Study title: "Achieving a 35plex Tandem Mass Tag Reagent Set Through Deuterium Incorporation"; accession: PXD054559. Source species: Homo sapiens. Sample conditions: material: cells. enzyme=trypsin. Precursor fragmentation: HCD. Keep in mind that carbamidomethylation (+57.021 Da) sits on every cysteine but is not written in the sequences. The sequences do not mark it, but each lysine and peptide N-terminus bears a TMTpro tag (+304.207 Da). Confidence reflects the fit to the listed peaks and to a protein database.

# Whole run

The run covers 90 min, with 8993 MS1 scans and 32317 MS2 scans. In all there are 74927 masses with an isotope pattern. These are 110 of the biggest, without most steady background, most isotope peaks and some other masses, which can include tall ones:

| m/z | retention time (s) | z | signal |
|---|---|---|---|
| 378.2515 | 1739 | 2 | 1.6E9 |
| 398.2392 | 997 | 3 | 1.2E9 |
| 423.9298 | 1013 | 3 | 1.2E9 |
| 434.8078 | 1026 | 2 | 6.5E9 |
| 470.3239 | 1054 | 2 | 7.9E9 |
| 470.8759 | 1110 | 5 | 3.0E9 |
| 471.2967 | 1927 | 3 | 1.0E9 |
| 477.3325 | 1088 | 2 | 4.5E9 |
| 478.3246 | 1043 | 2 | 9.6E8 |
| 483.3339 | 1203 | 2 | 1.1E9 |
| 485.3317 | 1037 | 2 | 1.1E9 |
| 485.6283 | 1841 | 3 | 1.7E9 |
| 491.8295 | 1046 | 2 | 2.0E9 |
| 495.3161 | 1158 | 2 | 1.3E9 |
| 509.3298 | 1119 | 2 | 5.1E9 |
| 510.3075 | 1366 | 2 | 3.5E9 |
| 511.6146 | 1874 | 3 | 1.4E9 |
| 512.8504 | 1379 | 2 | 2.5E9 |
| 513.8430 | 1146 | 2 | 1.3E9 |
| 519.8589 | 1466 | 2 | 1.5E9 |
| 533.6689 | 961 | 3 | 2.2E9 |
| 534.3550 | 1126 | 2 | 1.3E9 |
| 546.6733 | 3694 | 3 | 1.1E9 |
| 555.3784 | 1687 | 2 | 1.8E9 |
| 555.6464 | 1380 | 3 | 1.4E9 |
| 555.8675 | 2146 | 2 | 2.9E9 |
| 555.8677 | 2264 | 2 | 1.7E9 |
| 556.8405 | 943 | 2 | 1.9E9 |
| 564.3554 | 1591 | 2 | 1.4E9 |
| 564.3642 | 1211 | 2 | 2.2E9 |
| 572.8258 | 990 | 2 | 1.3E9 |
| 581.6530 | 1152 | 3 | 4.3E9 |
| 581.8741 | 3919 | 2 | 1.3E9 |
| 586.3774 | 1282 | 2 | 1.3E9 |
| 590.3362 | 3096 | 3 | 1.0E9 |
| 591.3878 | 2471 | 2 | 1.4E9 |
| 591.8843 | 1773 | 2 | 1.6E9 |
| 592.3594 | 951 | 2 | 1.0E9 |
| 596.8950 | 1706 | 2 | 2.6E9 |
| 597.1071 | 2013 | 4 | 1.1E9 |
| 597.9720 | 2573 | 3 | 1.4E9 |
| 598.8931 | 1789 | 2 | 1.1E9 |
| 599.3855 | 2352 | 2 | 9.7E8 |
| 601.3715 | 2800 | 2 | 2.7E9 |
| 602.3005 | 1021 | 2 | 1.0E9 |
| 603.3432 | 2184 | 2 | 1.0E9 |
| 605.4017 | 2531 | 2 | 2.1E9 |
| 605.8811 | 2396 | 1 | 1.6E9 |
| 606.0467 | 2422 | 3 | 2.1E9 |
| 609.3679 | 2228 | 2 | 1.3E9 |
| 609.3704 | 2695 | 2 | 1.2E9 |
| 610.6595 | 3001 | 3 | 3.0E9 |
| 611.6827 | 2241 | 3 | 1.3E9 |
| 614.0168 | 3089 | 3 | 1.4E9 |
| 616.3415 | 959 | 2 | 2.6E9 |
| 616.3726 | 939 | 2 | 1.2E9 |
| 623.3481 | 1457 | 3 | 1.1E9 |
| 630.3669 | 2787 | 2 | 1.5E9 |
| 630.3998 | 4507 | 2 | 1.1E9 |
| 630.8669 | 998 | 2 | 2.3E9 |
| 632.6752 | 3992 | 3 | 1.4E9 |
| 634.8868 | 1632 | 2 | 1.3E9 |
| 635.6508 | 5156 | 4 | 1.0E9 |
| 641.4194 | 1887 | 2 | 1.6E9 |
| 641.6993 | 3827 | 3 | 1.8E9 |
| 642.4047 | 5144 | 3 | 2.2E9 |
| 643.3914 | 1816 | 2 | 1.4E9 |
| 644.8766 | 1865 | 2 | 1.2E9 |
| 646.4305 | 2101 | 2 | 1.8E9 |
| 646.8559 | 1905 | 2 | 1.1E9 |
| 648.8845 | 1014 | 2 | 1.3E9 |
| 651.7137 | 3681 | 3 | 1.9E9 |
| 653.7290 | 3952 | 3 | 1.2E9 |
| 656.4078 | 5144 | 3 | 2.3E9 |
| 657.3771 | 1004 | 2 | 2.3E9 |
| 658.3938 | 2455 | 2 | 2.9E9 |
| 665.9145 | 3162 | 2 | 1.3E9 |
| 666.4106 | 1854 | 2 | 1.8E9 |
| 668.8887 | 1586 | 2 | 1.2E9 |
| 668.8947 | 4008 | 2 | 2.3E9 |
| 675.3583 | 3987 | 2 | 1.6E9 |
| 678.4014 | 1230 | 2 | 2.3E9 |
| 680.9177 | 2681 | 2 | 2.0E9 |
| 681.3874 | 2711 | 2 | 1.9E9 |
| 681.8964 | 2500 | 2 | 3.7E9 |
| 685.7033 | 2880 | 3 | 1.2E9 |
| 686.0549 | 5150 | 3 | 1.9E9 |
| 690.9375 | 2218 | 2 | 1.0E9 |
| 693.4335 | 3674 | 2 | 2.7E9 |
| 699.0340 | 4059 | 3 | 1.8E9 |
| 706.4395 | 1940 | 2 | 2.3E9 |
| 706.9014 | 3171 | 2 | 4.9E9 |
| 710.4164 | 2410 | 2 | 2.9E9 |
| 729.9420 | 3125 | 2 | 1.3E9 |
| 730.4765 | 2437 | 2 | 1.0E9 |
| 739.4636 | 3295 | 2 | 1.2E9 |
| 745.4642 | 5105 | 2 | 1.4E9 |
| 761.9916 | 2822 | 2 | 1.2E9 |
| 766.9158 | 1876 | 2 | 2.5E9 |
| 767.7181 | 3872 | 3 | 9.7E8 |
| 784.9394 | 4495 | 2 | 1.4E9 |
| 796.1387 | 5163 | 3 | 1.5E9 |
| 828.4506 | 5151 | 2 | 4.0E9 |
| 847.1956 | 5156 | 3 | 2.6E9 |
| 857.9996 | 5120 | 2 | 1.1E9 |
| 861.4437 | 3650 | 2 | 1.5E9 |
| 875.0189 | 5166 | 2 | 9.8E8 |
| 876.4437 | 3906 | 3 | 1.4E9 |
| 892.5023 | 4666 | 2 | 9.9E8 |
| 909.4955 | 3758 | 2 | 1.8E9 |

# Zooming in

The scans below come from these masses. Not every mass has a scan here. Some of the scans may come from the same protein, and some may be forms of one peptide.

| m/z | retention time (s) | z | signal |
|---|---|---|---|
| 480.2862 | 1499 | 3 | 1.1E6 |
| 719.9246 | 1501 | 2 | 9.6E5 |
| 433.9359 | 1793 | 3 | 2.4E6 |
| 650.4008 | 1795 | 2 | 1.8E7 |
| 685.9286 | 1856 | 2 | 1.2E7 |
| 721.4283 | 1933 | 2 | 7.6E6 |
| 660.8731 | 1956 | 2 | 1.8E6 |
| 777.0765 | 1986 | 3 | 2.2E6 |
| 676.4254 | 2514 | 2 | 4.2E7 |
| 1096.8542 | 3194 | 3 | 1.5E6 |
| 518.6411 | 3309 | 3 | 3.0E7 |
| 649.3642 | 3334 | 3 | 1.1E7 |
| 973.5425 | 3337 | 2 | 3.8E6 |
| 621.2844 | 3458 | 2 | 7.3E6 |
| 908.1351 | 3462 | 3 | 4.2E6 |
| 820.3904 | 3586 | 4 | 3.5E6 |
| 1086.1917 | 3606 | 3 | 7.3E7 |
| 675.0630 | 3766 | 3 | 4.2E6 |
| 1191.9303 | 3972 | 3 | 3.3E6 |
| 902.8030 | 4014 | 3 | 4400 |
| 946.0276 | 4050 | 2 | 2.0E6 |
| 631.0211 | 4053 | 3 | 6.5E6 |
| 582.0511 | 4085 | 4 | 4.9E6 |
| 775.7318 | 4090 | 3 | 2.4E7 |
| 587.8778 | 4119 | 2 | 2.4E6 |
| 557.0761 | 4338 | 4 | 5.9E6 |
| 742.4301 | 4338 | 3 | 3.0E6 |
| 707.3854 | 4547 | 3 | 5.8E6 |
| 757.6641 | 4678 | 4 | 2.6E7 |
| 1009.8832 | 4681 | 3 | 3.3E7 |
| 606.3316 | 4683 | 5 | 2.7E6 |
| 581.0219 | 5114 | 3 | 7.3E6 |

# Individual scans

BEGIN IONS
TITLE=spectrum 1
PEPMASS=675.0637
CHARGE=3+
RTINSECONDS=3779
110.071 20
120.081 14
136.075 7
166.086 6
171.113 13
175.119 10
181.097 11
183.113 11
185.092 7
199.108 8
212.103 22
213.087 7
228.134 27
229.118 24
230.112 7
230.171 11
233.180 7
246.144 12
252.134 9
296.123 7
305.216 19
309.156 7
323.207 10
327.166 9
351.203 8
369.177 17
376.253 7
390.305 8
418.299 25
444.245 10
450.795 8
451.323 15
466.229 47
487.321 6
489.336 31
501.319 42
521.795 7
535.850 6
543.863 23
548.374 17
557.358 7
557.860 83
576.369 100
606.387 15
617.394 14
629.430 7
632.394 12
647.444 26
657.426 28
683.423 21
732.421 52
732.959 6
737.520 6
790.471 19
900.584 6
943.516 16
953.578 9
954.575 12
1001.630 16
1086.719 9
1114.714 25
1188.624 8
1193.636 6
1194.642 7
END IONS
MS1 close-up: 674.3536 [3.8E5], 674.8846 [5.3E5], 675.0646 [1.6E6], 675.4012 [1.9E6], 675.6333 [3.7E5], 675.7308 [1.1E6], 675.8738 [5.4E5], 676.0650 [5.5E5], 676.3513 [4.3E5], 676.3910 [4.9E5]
Sequence: KYTLPPGVDPTQV
Confidence in the match: 99%
Protein: Heat shock protein beta-1 (HSPB1, P04792)
Peaks accounted for:
136.075 → immonium Y
228.134 → y2-H2O
229.118 → y2-NH3
246.144 → y2
252.134 → internal PPG
305.216 → cleaved tag
309.156 → internal PTQ-H2O
327.166 → internal PTQ
351.203 → internal PPGV
369.177 → internal PGVD
444.245 → y4
450.795 → b2++
466.229 → internal PPGVD
501.319 → b3++
557.860 → b4++
606.387 → b5++
683.423 → b7++
732.959 → b8++
737.520 → b1
790.471 → b9++
900.584 → b2
1001.630 → b3
1086.719 → a4
1114.714 → b4

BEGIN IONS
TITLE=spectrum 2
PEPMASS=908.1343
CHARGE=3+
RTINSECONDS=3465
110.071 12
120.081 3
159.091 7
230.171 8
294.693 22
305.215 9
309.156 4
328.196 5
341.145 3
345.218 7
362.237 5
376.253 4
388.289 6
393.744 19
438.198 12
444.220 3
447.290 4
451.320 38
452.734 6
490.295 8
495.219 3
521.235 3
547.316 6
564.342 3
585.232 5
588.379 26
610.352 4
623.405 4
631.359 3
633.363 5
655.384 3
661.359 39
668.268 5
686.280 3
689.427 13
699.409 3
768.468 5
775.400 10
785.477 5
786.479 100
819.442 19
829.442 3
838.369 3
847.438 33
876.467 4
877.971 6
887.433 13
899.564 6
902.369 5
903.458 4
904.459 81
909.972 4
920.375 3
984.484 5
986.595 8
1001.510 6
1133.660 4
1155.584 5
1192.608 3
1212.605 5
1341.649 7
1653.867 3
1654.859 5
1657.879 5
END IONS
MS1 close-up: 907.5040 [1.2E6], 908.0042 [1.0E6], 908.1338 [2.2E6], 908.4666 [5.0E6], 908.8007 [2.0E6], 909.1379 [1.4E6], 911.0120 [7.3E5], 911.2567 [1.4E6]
Sequence: GQGNWGPPGGEM(ox)TFSIPTHK
Confidence in the match: 99%
Protein: Far upstream element-binding protein 2 (KHSRP, Q92945)
Peaks accounted for:
110.071 → immonium H
120.081 → immonium F
159.091 → immonium W
294.693 → y2++
305.215 → cleaved tag
309.156 → internal GPPG
341.145 → internal PGGE
345.218 → y3++
362.237 → b1
393.744 → y4++
438.198 → internal PPGGE
451.320 → y1
490.295 → b2
547.316 → b3
585.232 → internal PPGGEM(ox)
588.379 → y2
633.363 → a4
661.359 → b4
689.427 → y3
768.468 → y4-H2O
775.400 → y11-H2O++
786.479 → y4
819.442 → a5
847.438 → b5
876.467 → a6
877.971 → y14-CH4SO++
887.433 → b6-NH3
899.564 → y5
904.459 → b6
909.972 → y14++
984.484 → b7-NH3
986.595 → y6
1001.510 → b7
1133.660 → y7
1155.584 → b9
1212.605 → b10
1341.649 → b11
1657.879 → y13-CH4SO

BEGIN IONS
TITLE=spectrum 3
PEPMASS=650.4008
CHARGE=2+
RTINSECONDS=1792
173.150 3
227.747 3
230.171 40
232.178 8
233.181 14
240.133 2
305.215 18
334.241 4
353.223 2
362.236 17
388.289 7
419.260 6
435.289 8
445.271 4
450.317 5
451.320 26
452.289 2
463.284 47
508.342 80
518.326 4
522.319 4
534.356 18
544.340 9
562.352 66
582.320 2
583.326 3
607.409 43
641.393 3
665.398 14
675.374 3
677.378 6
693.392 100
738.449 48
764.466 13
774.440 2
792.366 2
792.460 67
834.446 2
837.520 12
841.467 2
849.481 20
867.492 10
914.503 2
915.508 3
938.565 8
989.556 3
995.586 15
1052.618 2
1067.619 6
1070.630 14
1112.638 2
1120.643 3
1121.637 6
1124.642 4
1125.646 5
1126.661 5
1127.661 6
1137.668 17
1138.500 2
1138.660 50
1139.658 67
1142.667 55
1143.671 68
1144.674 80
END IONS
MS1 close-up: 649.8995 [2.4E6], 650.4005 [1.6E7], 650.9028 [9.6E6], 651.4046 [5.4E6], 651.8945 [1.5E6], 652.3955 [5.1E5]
Sequence: GTVMVGK
Confidence in the match: 99%
Protein: Mediator of RNA polymerase II transcription subunit 1 (MED1, Q15648)
Peaks accounted for:
305.215 → cleaved tag
334.241 → a1
362.236 → b1
419.260 → y5++
435.289 → a2
445.271 → b2-H2O
451.320 → y1
463.284 → b2
508.342 → y2
534.356 → a3
544.340 → b3-H2O
562.352 → b3
607.409 → y3
641.393 → precursor-H2O++
665.398 → a4
693.392 → b4
738.449 → y4
764.466 → a5
792.460 → b5
837.520 → y5
849.481 → b6
938.565 → y6

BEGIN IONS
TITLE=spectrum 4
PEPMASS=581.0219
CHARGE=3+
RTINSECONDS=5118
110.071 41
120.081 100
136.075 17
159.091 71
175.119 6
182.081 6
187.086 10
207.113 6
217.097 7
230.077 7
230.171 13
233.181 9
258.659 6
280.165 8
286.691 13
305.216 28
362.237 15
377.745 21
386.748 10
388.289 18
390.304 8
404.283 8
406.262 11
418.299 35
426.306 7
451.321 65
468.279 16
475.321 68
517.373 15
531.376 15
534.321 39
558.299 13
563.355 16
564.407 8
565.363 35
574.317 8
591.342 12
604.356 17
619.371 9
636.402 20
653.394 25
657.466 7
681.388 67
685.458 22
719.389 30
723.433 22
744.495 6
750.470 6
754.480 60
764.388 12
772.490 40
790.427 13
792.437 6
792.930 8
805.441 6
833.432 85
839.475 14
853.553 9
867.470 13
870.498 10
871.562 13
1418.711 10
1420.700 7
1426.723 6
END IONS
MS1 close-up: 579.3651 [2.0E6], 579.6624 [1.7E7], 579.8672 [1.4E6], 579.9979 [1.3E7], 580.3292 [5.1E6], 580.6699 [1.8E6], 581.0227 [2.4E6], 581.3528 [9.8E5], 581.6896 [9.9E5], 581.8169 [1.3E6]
Sequence: LGPLSVFSANK
Confidence in the match: 99%
Protein: Rhophilin-2 (RHPN2, Q8IUC4)
Peaks accounted for:
120.081 → immonium F
305.216 → cleaved tag
390.304 → a1
418.299 → b1
451.321 → y1
475.321 → b2
565.363 → y2
619.371 → y3-NH3
636.402 → y3
657.466 → a4
685.458 → b4
723.433 → y4
744.495 → a5
754.480 → b5-H2O
772.490 → b5
853.553 → b6-H2O
870.498 → y5
871.562 → b6

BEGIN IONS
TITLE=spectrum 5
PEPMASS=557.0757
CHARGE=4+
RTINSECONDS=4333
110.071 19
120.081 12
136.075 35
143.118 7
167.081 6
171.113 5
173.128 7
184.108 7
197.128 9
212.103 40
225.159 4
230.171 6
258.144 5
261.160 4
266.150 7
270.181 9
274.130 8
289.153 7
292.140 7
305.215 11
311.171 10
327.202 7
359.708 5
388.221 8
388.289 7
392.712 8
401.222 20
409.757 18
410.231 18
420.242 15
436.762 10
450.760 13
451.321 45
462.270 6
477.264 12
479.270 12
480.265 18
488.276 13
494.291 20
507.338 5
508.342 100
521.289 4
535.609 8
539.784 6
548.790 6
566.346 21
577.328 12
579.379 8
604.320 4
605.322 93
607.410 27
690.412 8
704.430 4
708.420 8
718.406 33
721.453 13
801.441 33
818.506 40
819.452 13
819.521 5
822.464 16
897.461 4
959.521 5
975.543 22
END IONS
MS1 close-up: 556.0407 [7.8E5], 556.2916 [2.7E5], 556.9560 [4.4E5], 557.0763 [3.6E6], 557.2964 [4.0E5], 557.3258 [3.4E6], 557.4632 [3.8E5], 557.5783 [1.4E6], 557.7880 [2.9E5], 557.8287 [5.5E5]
Sequence: DGQLTVGLVGYPNVGK
Confidence in the match: 99%
Protein: Large subunit GTPase 1 homolog (LSG1, Q9H089)
Peaks accounted for:
136.075 → immonium Y
143.118 → internal GL-CO
171.113 → internal GL
184.108 → internal PN-CO
212.103 → internal PN
258.144 → internal TVG
270.181 → internal VGL
305.215 → cleaved tag
311.171 → internal PNV
327.202 → internal GLVG
409.757 → y5++
420.242 → b1
451.321 → y1
477.264 → b2
508.342 → y2
577.328 → a3
605.322 → b3
607.410 → y3
690.412 → a4
704.430 → y4-NH3
718.406 → b4
721.453 → y4
801.441 → b5-H2O
818.506 → y5
819.452 → b5
975.543 → b7

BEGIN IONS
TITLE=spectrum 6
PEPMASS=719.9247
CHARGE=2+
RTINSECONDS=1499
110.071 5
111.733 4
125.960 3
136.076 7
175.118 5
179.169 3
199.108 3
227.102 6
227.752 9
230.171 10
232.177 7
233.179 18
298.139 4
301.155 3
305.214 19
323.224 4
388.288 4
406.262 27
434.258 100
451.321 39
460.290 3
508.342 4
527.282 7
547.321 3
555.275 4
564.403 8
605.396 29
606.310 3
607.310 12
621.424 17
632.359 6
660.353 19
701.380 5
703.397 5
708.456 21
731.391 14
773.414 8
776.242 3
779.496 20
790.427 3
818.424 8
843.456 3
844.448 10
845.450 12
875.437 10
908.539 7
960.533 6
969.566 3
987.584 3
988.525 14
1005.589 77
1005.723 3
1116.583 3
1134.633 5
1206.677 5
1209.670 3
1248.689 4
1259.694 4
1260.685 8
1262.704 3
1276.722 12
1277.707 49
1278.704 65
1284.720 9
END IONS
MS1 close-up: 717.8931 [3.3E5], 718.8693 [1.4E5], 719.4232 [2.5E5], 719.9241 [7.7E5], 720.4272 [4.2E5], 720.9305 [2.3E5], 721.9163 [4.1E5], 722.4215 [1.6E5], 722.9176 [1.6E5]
Sequence: EPEASGLK
Confidence in the match: 99%
Protein: Ribosomal RNA processing protein 1 homolog B (RRP1B, Q14684)
Peaks accounted for:
199.108 → internal PE-CO
227.102 → internal PE
298.139 → internal PEA
305.214 → cleaved tag
406.262 → a1
434.258 → b1
451.321 → y1
555.275 → internal PEASGL
564.403 → y2
621.424 → y3
632.359 → a3
660.353 → b3
703.397 → a4
708.456 → y4
731.391 → b4
779.496 → y5
790.427 → a5
818.424 → b5
875.437 → b6
908.539 → y6
960.533 → a7
987.584 → y7-H2O
988.525 → b7
1005.589 → y7

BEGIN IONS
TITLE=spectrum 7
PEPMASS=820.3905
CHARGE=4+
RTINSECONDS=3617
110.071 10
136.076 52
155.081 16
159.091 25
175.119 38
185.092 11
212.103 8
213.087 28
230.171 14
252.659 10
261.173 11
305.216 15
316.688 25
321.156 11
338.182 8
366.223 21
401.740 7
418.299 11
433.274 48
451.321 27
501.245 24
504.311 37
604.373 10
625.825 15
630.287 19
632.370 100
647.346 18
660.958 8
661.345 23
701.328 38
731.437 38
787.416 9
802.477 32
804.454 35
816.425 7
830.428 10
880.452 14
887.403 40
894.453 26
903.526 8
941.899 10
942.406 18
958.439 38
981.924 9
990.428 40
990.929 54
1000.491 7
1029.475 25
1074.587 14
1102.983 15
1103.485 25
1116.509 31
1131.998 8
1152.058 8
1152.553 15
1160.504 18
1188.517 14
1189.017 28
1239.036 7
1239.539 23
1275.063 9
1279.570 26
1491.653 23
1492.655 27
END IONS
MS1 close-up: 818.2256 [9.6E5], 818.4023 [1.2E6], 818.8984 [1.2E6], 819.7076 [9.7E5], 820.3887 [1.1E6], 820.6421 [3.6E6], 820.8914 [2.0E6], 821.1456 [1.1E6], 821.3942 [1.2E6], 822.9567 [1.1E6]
Sequence: QAQVATGGGPGAPPGSQPDYSAAWAEYYR with a sodium ion in place of a proton (+21.982 Da) (unlocalised)
Confidence in the match: 90%
Protein: Far upstream element-binding protein 2 (KHSRP, Q92945)
Peaks accounted for:
136.076 → immonium Y
155.081 → internal GP
159.091 → immonium W
175.119 → y1
212.103 → internal GGP
305.216 → cleaved tag
321.156 → y2-NH3
338.182 → y2
433.274 → b1
501.245 → y3
504.311 → b2
604.373 → a3
630.287 → y4
632.370 → b3
701.328 → y5
731.437 → b4
802.477 → b5
887.403 → y6
903.526 → b6
941.899 → y16++
942.406 → y16++ iso1
958.439 → y7
981.924 → y17-NH3++
990.428 → y17++
990.929 → y17++ iso1
1029.475 → y8
1074.587 → b9
1102.983 → y20++
1103.485 → y20++ iso1
1116.509 → y9
1188.517 → y23++
1189.017 → y23++ iso1
1239.036 → y24++
1279.570 → y10

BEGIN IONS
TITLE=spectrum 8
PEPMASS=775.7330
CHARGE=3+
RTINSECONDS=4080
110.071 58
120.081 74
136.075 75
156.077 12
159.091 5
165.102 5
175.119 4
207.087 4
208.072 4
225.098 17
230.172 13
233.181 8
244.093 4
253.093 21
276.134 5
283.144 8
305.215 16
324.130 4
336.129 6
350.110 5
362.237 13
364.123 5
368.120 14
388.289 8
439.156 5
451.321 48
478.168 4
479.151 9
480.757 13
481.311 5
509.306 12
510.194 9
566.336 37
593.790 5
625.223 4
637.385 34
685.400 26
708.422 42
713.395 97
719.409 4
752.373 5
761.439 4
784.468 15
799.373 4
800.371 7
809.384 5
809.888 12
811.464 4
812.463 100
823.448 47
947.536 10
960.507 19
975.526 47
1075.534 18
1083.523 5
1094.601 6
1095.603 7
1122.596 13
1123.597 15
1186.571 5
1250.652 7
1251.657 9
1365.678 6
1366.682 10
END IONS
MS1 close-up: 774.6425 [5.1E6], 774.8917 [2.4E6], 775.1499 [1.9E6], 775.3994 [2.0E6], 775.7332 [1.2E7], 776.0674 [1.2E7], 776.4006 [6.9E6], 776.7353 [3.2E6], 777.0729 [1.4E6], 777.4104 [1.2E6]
Sequence: GFGFVYFQN(deam)HDAADK
Confidence in the match: 99%
Protein: Heterogeneous nuclear ribonucleoprotein A0 (HNRNPA0, Q13151)
Peaks accounted for:
110.071 → immonium H
120.081 → immonium F
136.075 → immonium Y
225.098 → internal N(deam)H-CO
244.093 → internal QN(deam)
253.093 → internal N(deam)H
276.134 → internal FQ
305.215 → cleaved tag
324.130 → internal HDA
362.237 → b1
368.120 → internal N(deam)HD
439.156 → internal N(deam)HDA
451.321 → y1
480.757 → y6++
481.311 → a2
509.306 → b2
593.790 → y8-NH3++
637.385 → y3
685.400 → a4
708.422 → y4
713.395 → b4
784.468 → a5
809.384 → b11++
812.463 → b5
823.448 → y5
947.536 → a6
960.507 → y6
975.526 → b6
1075.534 → y7
1094.601 → a7
1095.603 → a7 iso1
1122.596 → b7
1123.597 → b7 iso1
1186.571 → y8-NH3
1250.652 → b8
1251.657 → b8 iso1
1365.678 → b9
1366.682 → b9 iso1

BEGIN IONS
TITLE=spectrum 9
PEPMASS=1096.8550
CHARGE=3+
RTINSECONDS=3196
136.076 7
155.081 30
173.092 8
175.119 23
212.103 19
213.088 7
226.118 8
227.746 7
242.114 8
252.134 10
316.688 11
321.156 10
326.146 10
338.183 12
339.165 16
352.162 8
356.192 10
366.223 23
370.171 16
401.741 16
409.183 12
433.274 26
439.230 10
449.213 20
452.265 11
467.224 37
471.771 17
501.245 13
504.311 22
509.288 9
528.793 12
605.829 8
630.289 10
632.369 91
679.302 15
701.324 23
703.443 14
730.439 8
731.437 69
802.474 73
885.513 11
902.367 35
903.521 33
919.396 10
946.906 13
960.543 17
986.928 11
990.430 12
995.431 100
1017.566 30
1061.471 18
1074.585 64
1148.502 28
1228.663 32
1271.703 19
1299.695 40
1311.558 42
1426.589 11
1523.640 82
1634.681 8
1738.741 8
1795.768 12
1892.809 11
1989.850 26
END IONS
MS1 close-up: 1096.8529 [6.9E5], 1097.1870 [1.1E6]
Relative to scan 7, this peptide measures about 10.01 Da heavier. The peaks in common include that scan's b5, b6, b9, y1, y2, y3, y4 and y5. Moved by the same mass, divided by the ion's charge: scan 7's y16++ to 946.906, y17++ to 995.431.
Sequence: QAQVATGGGPGAPPGSQPDYSAAW(diox)AEYYR
Confidence in the match: 90%
Protein: Far upstream element-binding protein 2 (KHSRP, Q92945)
Peaks accounted for:
136.076 → immonium Y
155.081 → internal GP
173.092 → internal AT
175.119 → y1
212.103 → internal GGP
213.088 → internal PD
226.118 → internal QP
242.114 → internal PGS
252.134 → internal PPG
321.156 → y2-NH3
338.183 → y2
339.165 → internal PPGS
370.171 → internal PGSQ
433.274 → b1
467.224 → internal PPGSQ
501.245 → y3
504.311 → b2
630.289 → y4
632.369 → b3
701.324 → y5
703.443 → a4
731.437 → b4
802.474 → b5
885.513 → b6-H2O
902.367 → y6-NH3
903.521 → b6
919.396 → y6
946.906 → y16++
960.543 → b7
986.928 → y17-NH3++
990.430 → y7
995.431 → y17++
1017.566 → b8
1061.471 → y8
1074.585 → b9
1148.502 → y9
1228.663 → b11
1271.703 → a12
1299.695 → b12
1311.558 → y10
1426.589 → y11
1523.640 → y12
1634.681 → y13-NH3
1738.741 → y14
1795.768 → y15
1892.809 → y16
1989.850 → y17

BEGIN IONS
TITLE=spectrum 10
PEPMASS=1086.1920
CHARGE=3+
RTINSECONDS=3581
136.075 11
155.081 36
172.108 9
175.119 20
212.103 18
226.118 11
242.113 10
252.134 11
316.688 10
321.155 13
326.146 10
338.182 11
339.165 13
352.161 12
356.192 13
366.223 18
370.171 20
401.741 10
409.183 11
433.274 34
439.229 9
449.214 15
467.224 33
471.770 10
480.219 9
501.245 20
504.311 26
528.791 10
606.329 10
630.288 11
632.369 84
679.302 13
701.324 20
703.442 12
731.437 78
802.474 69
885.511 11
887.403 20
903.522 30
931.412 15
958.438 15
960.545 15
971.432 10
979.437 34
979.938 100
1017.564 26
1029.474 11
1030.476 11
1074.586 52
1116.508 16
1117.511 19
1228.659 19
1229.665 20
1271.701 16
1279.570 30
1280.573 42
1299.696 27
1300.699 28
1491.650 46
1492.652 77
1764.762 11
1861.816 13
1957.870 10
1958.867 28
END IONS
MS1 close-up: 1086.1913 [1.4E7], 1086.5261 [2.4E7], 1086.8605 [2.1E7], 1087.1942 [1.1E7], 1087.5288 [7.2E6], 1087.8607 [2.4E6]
Compared with scan 7, the neutral mass is about 21.98 Da lighter. Shared peaks include scan 7's y3, y4, y5, y6, y7, y8, y9 and y10. Moved by the same mass, divided by the ion's charge: scan 7's y17++ to 979.437.
Sequence: QAQVATGGGPGAPPGSQPDYSAAWAEYYR
Confidence in the match: 99%
Protein: Far upstream element-binding protein 2 (KHSRP, Q92945)
Peaks accounted for:
136.075 → immonium Y
155.081 → internal GP
175.119 → y1
212.103 → internal GGP
226.118 → internal QP
242.113 → internal PGS
252.134 → internal PPG
321.155 → y2-NH3
338.182 → y2
339.165 → internal PPGS
370.171 → internal PGSQ
433.274 → b1
467.224 → internal PPGSQ
501.245 → y3
504.311 → b2
630.288 → y4
632.369 → b3
701.324 → y5
703.442 → a4
731.437 → b4
802.474 → b5
885.511 → b6-H2O
887.403 → y6
903.522 → b6
958.438 → y7
960.545 → b7
979.437 → y17++
1017.564 → b8
1029.474 → y8
1030.476 → y8 iso1
1074.586 → b9
1116.508 → y9
1117.511 → y9 iso1
1228.659 → b11
1229.665 → b11 iso1
1271.701 → a12
1279.570 → y10
1280.573 → y10 iso1
1299.696 → b12
1300.699 → b12 iso1
1491.650 → y12
1492.652 → y12 iso1
1957.870 → y17

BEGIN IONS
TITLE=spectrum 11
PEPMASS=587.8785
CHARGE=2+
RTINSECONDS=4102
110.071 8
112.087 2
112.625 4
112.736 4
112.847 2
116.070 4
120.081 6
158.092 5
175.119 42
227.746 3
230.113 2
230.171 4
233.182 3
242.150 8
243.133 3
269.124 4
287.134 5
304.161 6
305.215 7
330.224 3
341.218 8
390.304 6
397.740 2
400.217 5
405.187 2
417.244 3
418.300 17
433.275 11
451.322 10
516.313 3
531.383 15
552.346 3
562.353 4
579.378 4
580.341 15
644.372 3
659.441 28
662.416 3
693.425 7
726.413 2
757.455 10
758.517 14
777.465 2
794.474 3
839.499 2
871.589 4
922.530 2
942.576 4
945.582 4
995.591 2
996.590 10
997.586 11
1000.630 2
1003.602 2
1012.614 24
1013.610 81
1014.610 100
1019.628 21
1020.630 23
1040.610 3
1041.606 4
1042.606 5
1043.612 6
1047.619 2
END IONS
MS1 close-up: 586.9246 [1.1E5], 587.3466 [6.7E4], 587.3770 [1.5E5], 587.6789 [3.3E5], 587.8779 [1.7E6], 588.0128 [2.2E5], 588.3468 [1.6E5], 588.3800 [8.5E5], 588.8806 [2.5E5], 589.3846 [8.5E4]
Sequence: ILQVLER
Confidence in the match: 99%
Protein: Exophilin-5 (EXPH5, Q8NEV8)
Peaks accounted for:
112.087 → immonium R-NH3
158.092 → y1-NH3
175.119 → y1
287.134 → y2-NH3
304.161 → y2
305.215 → cleaved tag
341.218 → internal LQV
390.304 → a1
400.217 → y3-NH3
417.244 → y3
418.300 → b1
516.313 → y4
531.383 → b2
644.372 → y5
659.441 → b3
757.455 → y6
871.589 → b5
1000.630 → b6

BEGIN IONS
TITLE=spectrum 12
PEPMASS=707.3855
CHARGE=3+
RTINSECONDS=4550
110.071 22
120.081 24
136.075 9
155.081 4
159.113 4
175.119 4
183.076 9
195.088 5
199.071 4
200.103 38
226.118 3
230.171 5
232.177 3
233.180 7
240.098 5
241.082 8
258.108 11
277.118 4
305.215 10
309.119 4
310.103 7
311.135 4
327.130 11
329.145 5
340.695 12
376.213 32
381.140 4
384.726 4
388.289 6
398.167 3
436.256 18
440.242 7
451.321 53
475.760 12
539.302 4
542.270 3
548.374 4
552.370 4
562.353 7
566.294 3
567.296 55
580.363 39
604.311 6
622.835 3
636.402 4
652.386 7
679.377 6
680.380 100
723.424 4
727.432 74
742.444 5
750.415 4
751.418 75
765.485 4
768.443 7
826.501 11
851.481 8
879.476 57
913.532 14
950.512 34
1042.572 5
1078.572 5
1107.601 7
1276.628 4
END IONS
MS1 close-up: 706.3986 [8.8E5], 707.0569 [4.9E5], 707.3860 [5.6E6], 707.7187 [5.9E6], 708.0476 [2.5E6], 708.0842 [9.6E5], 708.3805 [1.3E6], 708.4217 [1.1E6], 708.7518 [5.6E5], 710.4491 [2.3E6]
Sequence: MMLAQAQESVFEK
Confidence in the match: 99%
Protein: Rhophilin-2 (RHPN2, Q8IUC4)
Peaks accounted for:
120.081 → immonium F
200.103 → internal AQ
240.098 → internal QE-H2O
258.108 → internal QE
277.118 → internal FE
305.215 → cleaved tag
311.135 → internal AQE-H2O
329.145 → internal AQE
436.256 → b1
451.321 → y1
539.302 → a2
562.353 → y2-H2O
567.296 → b2
580.363 → y2
652.386 → a3
680.380 → b3
723.424 → a4
727.432 → y3
751.418 → b4
826.501 → y4
851.481 → a5
879.476 → b5
913.532 → y5
950.512 → b6
1042.572 → y6
1078.572 → b7
1276.628 → b9-H2O

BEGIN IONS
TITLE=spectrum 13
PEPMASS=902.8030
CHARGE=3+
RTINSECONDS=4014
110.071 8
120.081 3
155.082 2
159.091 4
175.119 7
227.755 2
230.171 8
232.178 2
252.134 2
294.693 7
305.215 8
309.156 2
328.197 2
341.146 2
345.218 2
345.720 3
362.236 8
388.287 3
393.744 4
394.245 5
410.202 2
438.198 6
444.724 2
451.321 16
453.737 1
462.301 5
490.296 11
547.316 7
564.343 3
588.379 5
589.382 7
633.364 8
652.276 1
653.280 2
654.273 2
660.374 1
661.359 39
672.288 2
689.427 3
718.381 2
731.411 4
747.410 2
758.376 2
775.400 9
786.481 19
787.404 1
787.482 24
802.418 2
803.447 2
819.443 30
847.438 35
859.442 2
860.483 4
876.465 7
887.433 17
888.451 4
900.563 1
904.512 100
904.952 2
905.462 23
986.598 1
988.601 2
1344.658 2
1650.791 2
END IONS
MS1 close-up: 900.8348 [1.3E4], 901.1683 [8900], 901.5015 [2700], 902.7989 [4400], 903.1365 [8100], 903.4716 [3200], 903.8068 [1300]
Against scan 2, this peptide measures about 15.99 Da lighter. The peaks in common include that scan's y1, y2, y2++, y3, y3++, y4, y4++ and y6.
Sequence: GQGNWGPPGGEMTFSIPTHK
Confidence in the match: 99%
Protein: Far upstream element-binding protein 2 (KHSRP, Q92945)
Peaks accounted for:
110.071 → immonium H
120.081 → immonium F
159.091 → immonium W
252.134 → internal GPP
294.693 → y2++
305.215 → cleaved tag
309.156 → internal GPPG
341.146 → internal PGGE
345.218 → y3++
362.236 → b1
393.744 → y4++
438.198 → internal PPGGE
451.321 → y1
462.301 → a2
490.296 → b2
547.316 → b3
588.379 → y2
633.364 → a4
661.359 → b4
689.427 → y3
786.481 → y4
819.443 → a5
847.438 → b5
887.433 → b6-NH3
986.598 → y6

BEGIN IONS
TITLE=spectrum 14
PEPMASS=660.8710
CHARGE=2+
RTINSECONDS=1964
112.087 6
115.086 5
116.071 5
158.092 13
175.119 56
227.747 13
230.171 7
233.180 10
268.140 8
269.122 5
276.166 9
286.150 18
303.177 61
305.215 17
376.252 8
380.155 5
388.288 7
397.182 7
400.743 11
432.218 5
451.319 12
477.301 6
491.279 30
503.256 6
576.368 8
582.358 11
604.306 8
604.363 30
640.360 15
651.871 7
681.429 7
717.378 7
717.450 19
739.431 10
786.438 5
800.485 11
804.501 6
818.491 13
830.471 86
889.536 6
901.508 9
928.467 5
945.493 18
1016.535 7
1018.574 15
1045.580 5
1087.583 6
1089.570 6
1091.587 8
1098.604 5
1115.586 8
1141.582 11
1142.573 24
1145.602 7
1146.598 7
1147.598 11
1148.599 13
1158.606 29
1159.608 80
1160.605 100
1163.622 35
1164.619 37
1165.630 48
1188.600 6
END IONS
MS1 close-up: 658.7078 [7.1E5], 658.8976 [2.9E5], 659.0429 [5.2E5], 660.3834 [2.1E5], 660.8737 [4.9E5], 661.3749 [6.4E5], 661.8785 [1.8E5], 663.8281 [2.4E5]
Sequence: ADLLTAEQR
Confidence in the match: 90%
Protein: Large subunit GTPase 1 homolog (LSG1, Q9H089)
Peaks accounted for:
112.087 → immonium R-NH3
158.092 → y1-NH3
175.119 → y1
286.150 → y2-NH3
303.177 → y2
305.215 → cleaved tag
376.252 → b1
432.218 → y3
491.279 → b2
503.256 → y4
576.368 → a3
604.306 → y5
604.363 → b3
651.871 → precursor-H2O++
717.378 → y6
717.450 → b4
800.485 → b5-H2O
818.491 → b5
830.471 → y7
889.536 → b6
928.467 → y8-NH3
945.493 → y8
1018.574 → b7

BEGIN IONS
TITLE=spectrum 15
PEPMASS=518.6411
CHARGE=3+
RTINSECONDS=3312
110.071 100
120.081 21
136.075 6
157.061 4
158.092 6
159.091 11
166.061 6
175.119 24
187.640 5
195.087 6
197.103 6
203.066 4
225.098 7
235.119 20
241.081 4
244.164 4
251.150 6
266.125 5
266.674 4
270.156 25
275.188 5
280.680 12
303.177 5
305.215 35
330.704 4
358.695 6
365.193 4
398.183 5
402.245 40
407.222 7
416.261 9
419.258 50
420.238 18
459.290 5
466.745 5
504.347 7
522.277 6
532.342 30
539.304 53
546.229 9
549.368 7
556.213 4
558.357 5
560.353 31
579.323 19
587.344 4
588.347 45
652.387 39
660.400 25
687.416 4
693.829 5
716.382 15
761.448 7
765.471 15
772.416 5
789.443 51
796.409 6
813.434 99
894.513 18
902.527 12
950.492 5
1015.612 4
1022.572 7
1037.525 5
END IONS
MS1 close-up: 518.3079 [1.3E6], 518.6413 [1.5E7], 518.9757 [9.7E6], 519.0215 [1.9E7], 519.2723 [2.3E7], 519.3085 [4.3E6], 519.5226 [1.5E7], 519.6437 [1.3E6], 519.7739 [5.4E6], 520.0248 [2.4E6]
Sequence: NLQEILHGAVR
Confidence in the match: 99%
Protein: Epidermal growth factor receptor (EGFR, P00533)
Peaks accounted for:
110.071 → immonium H
158.092 → y1-NH3
175.119 → y1
195.087 → internal HG
251.150 → internal LH
266.125 → internal HGA
270.156 → y5++
305.215 → cleaved tag
365.193 → internal HGAV
402.245 → y4
419.258 → b1
504.347 → a2
522.277 → y5-NH3
532.342 → b2
539.304 → y5
652.387 → y6
660.400 → b3
761.448 → a4
765.471 → y7
772.416 → b4-NH3
789.443 → b4
894.513 → y8
902.527 → b5
1015.612 → b6
1022.572 → y9

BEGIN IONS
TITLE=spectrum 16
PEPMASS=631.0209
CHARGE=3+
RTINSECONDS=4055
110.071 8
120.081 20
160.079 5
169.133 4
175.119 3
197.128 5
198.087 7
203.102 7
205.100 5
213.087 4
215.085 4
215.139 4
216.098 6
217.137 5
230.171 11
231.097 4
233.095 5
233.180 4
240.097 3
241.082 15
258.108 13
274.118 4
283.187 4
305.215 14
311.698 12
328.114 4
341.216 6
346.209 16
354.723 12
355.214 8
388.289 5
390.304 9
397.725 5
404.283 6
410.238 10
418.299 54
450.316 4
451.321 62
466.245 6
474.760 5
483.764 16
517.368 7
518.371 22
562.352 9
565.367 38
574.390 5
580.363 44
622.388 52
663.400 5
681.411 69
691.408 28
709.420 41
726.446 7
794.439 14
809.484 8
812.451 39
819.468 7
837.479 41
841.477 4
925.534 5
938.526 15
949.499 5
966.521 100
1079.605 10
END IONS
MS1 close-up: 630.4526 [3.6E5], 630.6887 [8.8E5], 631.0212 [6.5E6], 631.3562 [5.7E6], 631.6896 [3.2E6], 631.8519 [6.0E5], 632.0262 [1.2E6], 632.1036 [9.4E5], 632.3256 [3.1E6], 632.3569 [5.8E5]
Sequence: LFGSQEIMTEK
Confidence in the match: 99%
Protein: Histone acetyltransferase KAT6A (KAT6A, Q92794)
Peaks accounted for:
120.081 → immonium F
198.087 → internal SQ-H2O
203.102 → internal TE-CO
205.100 → internal MT-CO
213.087 → internal TE-H2O
215.085 → internal MT-H2O
216.098 → internal SQ
231.097 → internal TE
233.095 → internal MT
240.097 → internal QE-H2O
258.108 → internal QE
305.215 → cleaved tag
390.304 → a1
397.725 → y4-H2O++
418.299 → b1
451.321 → y1
562.352 → y2-H2O
565.367 → b2
580.363 → y2
622.388 → b3
663.400 → y3-H2O
681.411 → y3
691.408 → b4-H2O
709.420 → b4
794.439 → y4-H2O
809.484 → a5
812.451 → y4
819.468 → b5-H2O
837.479 → b5
925.534 → y5
938.526 → a6
949.499 → b6-NH3
966.521 → b6
1079.605 → b7

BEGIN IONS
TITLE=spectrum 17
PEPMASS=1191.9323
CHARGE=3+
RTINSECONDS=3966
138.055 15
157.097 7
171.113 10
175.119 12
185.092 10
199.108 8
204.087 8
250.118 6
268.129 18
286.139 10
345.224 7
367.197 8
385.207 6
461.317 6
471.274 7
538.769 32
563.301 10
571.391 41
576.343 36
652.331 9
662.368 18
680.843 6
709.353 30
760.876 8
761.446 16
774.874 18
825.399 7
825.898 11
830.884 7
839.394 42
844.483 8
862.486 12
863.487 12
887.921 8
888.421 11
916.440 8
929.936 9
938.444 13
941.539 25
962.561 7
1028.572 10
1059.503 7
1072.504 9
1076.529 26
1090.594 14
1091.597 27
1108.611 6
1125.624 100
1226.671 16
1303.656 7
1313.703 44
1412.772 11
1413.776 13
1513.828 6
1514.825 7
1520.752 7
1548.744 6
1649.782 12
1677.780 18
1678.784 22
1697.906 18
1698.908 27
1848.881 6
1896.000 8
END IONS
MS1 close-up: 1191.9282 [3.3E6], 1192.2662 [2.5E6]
Sequence: RDPSSNDINGGMEPTPSTVSTPSPSADLLGLR isolated at M+1
Confidence in the match: 99%
Protein: AP-2 complex subunit alpha-1 (AP2A1, O95782)
Peaks accounted for:
157.097 → internal PS-CO
171.113 → internal LG
175.119 → y1
185.092 → internal PS
199.108 → internal PT
268.129 → internal TPS-H2O
286.139 → internal TPS
345.224 → y3
385.207 → internal PSTV
461.317 → b1
471.274 → y9++
538.769 → b7++
571.391 → y5
576.343 → b2
652.331 → b9++
680.843 → b10++
709.353 → b11++
774.874 → b12++
830.884 → b13-NH3++
839.394 → b13++
844.483 → y8
887.921 → b14++
888.421 → b14++ iso1
929.936 → b15-NH3++
938.444 → b15++
941.539 → y9
1028.572 → y10
1059.503 → b7-NH3
1072.504 → b18-NH3++
1076.529 → b7
1125.624 → y11
1226.671 → y12
1303.656 → b9
1313.703 → y13
1412.772 → y14
1413.776 → y14 iso1
1513.828 → y15
1514.825 → y15 iso1
1520.752 → a12
1548.744 → b12
1649.782 → a13
1677.780 → b13
1678.784 → b13 iso1
1697.906 → y17
1698.908 → y17 iso1
1896.000 → y19

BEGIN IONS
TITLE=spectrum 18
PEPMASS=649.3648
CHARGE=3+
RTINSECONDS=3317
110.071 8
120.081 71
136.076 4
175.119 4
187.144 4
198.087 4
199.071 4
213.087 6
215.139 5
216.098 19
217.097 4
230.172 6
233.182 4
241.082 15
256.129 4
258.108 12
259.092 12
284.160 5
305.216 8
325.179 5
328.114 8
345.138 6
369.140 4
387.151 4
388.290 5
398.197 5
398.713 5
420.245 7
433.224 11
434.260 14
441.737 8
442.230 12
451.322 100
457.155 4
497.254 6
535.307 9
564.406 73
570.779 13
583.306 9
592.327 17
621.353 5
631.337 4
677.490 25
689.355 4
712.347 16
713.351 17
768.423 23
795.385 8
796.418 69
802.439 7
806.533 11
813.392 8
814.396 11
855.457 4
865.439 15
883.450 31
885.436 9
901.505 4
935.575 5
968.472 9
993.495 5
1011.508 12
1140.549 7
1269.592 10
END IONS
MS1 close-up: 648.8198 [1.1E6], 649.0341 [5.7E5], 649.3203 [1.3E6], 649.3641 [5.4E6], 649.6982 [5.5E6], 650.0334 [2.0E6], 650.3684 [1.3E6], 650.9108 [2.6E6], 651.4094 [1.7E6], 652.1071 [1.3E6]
Sequence: ETGGFSQEELLK
Confidence in the match: 99%
Protein: Ribosomal RNA processing protein 1 homolog B (RRP1B, Q14684)
Peaks accounted for:
120.081 → immonium F
198.087 → internal SQ-H2O
216.098 → internal SQ
241.082 → internal EE-H2O
258.108 → internal QE
259.092 → internal EE
305.216 → cleaved tag
345.138 → internal SQE
369.140 → internal QEE-H2O
387.151 → internal QEE
434.260 → b1
451.322 → y1
535.307 → b2
564.406 → y2
592.327 → b3
631.337 → b4-H2O
677.490 → y3
768.423 → a5
796.418 → b5
806.533 → y4
855.457 → a6
865.439 → b6-H2O
883.450 → b6
935.575 → y5
993.495 → b7-H2O
1011.508 → b7
1140.549 → b8
1269.592 → b9

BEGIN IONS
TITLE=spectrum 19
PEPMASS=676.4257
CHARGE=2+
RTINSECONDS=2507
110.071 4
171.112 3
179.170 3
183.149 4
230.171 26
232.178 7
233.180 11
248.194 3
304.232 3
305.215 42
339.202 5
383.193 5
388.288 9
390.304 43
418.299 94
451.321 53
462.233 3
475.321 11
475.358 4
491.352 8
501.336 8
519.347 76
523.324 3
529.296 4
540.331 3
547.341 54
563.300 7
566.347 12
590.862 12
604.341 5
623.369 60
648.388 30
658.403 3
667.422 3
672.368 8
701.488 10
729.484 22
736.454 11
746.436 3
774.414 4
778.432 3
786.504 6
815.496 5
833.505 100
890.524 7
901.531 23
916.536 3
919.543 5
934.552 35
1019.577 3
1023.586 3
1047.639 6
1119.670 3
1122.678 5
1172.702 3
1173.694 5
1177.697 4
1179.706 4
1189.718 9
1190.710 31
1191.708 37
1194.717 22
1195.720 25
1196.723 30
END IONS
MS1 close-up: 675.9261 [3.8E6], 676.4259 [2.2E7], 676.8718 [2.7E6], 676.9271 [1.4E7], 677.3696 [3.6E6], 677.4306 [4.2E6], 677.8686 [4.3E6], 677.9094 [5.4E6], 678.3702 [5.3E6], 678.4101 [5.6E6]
Sequence: LTPIGDK
Confidence in the match: 99%
Protein: GrpE protein homolog 2, mitochondrial (GRPEL2, Q8TAA5)
Peaks accounted for:
171.112 → internal IG
305.215 → cleaved tag
383.193 → internal PIGD
390.304 → a1
418.299 → b1
451.321 → y1
491.352 → a2
501.336 → b2-H2O
519.347 → b2
566.347 → y2
623.369 → y3
667.422 → precursor-H2O++
701.488 → a4
729.484 → b4
736.454 → y4
786.504 → b5
815.496 → y5-H2O
833.505 → y5
901.531 → b6
916.536 → y6-H2O
934.552 → y6

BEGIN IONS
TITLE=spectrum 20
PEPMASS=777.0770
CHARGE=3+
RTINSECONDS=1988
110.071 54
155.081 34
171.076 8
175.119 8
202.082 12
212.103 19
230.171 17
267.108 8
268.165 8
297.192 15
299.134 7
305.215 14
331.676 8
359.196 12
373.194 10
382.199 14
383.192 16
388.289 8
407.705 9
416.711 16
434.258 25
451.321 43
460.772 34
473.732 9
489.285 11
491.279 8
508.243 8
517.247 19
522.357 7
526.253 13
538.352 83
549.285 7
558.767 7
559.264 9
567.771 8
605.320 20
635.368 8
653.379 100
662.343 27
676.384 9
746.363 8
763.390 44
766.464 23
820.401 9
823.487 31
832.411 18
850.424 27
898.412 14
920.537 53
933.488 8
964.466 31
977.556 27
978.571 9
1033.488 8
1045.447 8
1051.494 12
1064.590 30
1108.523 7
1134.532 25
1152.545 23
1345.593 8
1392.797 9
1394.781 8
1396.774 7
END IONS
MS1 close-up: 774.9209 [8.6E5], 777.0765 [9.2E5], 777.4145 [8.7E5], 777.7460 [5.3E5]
Sequence: EGNGTSNSTLSGPGLDSK
Confidence in the match: 99%
Protein: Mediator of RNA polymerase II transcription subunit 1 (MED1, Q15648)
Peaks accounted for:
155.081 → internal GP
202.082 → internal SN
212.103 → internal GPG
268.165 → internal PGL
299.134 → internal SGPG
305.215 → cleaved tag
383.192 → internal PGLD
434.258 → b1
451.321 → y1
460.772 → y6++
489.285 → y7++
491.279 → b2
538.352 → y2
605.320 → b3
635.368 → y3-H2O
653.379 → y3
662.343 → b4
746.363 → b5-NH3
763.390 → b5
766.464 → y4
823.487 → y5
832.411 → b6-H2O
850.424 → b6
920.537 → y6
964.466 → b7
977.556 → y7
1033.488 → b8-H2O
1051.494 → b8
1064.590 → y8
1134.532 → b9-H2O
1152.545 → b9

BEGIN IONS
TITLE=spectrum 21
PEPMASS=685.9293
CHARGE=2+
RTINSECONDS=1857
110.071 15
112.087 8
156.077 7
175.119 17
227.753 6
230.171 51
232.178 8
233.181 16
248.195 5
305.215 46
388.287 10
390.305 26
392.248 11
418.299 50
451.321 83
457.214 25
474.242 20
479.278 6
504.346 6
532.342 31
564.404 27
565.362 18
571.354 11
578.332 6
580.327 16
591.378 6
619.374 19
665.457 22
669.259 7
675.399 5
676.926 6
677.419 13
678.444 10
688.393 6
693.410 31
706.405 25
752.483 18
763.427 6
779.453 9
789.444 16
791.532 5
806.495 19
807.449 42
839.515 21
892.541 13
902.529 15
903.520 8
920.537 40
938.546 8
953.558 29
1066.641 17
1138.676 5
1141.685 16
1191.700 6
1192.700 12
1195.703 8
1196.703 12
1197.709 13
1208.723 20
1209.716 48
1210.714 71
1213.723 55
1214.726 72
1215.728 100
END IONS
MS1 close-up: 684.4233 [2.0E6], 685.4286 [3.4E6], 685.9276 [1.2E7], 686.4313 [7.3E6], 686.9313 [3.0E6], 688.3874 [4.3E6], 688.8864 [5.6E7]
Sequence: LNSSTIK
Confidence in the match: 99%
Protein: Lysosome-associated membrane glycoprotein 2 (LAMP2, P13473)
Peaks accounted for:
305.215 → cleaved tag
390.305 → a1
418.299 → b1
451.321 → y1
504.346 → a2
532.342 → b2
564.404 → y2
591.378 → a3
619.374 → b3
665.457 → y3
676.926 → precursor-H2O++
677.419 → precursor-NH3++
688.393 → b4-H2O
706.405 → b4
752.483 → y4
789.444 → b5-H2O
807.449 → b5
839.515 → y5
892.541 → a6
902.529 → b6-H2O
920.537 → b6
953.558 → y6

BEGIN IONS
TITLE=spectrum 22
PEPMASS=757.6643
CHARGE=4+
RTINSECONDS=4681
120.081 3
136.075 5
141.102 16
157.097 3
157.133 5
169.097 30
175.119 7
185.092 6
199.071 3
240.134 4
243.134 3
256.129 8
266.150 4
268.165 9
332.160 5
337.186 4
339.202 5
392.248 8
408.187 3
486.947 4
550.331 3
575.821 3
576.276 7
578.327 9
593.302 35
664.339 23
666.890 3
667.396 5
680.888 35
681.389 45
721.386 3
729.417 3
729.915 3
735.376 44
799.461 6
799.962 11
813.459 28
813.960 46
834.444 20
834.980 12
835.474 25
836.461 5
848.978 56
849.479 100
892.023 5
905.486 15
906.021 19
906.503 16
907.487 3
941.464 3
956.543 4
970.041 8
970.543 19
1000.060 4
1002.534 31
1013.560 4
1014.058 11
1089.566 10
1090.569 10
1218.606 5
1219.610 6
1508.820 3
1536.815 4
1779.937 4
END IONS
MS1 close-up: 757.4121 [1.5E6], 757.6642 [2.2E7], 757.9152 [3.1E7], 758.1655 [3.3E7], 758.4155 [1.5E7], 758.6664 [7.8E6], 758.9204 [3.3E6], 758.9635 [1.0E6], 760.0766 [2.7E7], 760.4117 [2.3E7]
Sequence: SWPGYVRPLPPAAIESPAVAAPAYSR
Confidence in the match: 99%
Protein: Heat shock protein beta-1 (HSPB1, P04792)
Peaks accounted for:
136.075 → immonium Y
141.102 → internal PA-CO
157.097 → internal SP-CO
169.097 → internal PA
175.119 → y1
185.092 → internal SP
240.134 → internal PAA
243.134 → internal IE
256.129 → internal SPA
266.150 → internal PPA
268.165 → internal PAV
332.160 → internal PAY
337.186 → internal PPAA
339.202 → internal PAVA
392.248 → b1
408.187 → y3-NH3
550.331 → a2
575.821 → b7++
576.276 → y5-NH3
578.327 → b2
593.302 → y5
664.339 → y6
680.888 → b9++
681.389 → b9++ iso1
729.417 → b10++
729.915 → b10++ iso1
735.376 → y7
813.459 → b12++
813.960 → b12++ iso1
834.444 → y8
848.978 → b13++
849.479 → b13++ iso1
905.486 → y9
970.041 → b15++
1002.534 → y10
1013.560 → b16++
1089.566 → y11
1090.569 → y11 iso1
1218.606 → y12
1219.610 → y12 iso1

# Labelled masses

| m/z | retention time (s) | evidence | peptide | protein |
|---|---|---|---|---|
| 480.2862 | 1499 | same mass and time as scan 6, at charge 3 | EPEASGLK | RRP1B |
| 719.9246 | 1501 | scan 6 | EPEASGLK | RRP1B |
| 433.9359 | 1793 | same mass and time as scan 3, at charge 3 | GTVMVGK | MED1 |
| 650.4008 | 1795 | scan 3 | GTVMVGK | MED1 |
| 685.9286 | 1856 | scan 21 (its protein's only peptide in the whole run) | LNSSTIK | LAMP2 (rests on one peptide) |
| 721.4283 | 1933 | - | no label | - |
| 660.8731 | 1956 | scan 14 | ADLLTAEQR | LSG1 |
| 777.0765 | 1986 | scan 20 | EGNGTSNSTLSGPGLDSK | MED1 |
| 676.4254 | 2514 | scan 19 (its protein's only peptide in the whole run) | LTPIGDK | GRPEL2 (rests on one peptide) |
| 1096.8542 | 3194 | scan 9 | QAQVATGGGPGAPPGSQPDYSAAW(diox)AEYYR | KHSRP |
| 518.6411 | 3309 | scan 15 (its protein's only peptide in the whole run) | NLQEILHGAVR | EGFR (rests on one peptide) |
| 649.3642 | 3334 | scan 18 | ETGGFSQEELLK | RRP1B |
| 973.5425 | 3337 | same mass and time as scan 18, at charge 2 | ETGGFSQEELLK | RRP1B |
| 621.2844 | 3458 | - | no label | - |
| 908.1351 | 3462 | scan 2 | GQGNWGPPGGEM(ox)TFSIPTHK | KHSRP |
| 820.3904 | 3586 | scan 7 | QAQVATGGGPGAPPGSQPDYSAAWAEYYR with a sodium ion in place of a proton (+21.982 Da) (unlocalised) | KHSRP |
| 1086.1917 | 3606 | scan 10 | QAQVATGGGPGAPPGSQPDYSAAWAEYYR | KHSRP |
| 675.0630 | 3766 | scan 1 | KYTLPPGVDPTQV | HSPB1 |
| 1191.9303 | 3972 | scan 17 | RDPSSNDINGGMEPTPSTVSTPSPSADLLGLR isolated at M+1 | AP2A1 |
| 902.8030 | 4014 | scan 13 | GQGNWGPPGGEMTFSIPTHK | KHSRP |
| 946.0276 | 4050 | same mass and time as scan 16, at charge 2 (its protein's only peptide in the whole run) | LFGSQEIMTEK | KAT6A (rests on one peptide) |
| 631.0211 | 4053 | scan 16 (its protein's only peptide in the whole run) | LFGSQEIMTEK | KAT6A (rests on one peptide) |
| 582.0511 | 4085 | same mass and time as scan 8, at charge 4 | GFGFVYFQN(deam)HDAADK | HNRNPA0 |
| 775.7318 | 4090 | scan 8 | GFGFVYFQN(deam)HDAADK | HNRNPA0 |
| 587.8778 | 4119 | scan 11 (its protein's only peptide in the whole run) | ILQVLER | EXPH5 (rests on one peptide) |
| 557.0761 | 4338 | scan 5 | DGQLTVGLVGYPNVGK | LSG1 |
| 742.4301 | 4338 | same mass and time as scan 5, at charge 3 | DGQLTVGLVGYPNVGK | LSG1 |
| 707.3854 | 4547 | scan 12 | MMLAQAQESVFEK | RHPN2 |
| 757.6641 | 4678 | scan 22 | SWPGYVRPLPPAAIESPAVAAPAYSR | HSPB1 |
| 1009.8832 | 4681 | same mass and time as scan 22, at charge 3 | SWPGYVRPLPPAAIESPAVAAPAYSR | HSPB1 |
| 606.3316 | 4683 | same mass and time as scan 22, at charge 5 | SWPGYVRPLPPAAIESPAVAAPAYSR | HSPB1 |
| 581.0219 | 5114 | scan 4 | LGPLSVFSANK | RHPN2 |

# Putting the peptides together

- Scans 1 and 22: 2 peptides of Heat shock protein beta-1 (HSPB1, P04792). These scans cover residues 50-75 and 141-153 of its 205 residues.
- Scans 2, 7, 9, 10 and 13: 2 peptides of Far upstream element-binding protein 2 (KHSRP, Q92945). These scans cover residues 416-435 and 655-683 of its 711 residues.
- Scans 3 and 20: 2 peptides of Mediator of RNA polymerase II transcription subunit 1 (MED1, Q15648). These scans cover residues 974-991 and 1070-1076 of its 1581 residues.
- Scans 4 and 12: 2 peptides of Rhophilin-2 (RHPN2, Q8IUC4). These scans cover residues 282-294 and 499-509 of its 686 residues.
- Scans 5 and 14: 2 peptides of Large subunit GTPase 1 homolog (LSG1, Q9H089). These scans cover residues 214-222 and 384-399 of its 658 residues.
- Scans 6 and 18: 2 peptides of Ribosomal RNA processing protein 1 homolog B (RRP1B, Q14684). These scans cover residues 42-53 and 430-437 of its 758 residues.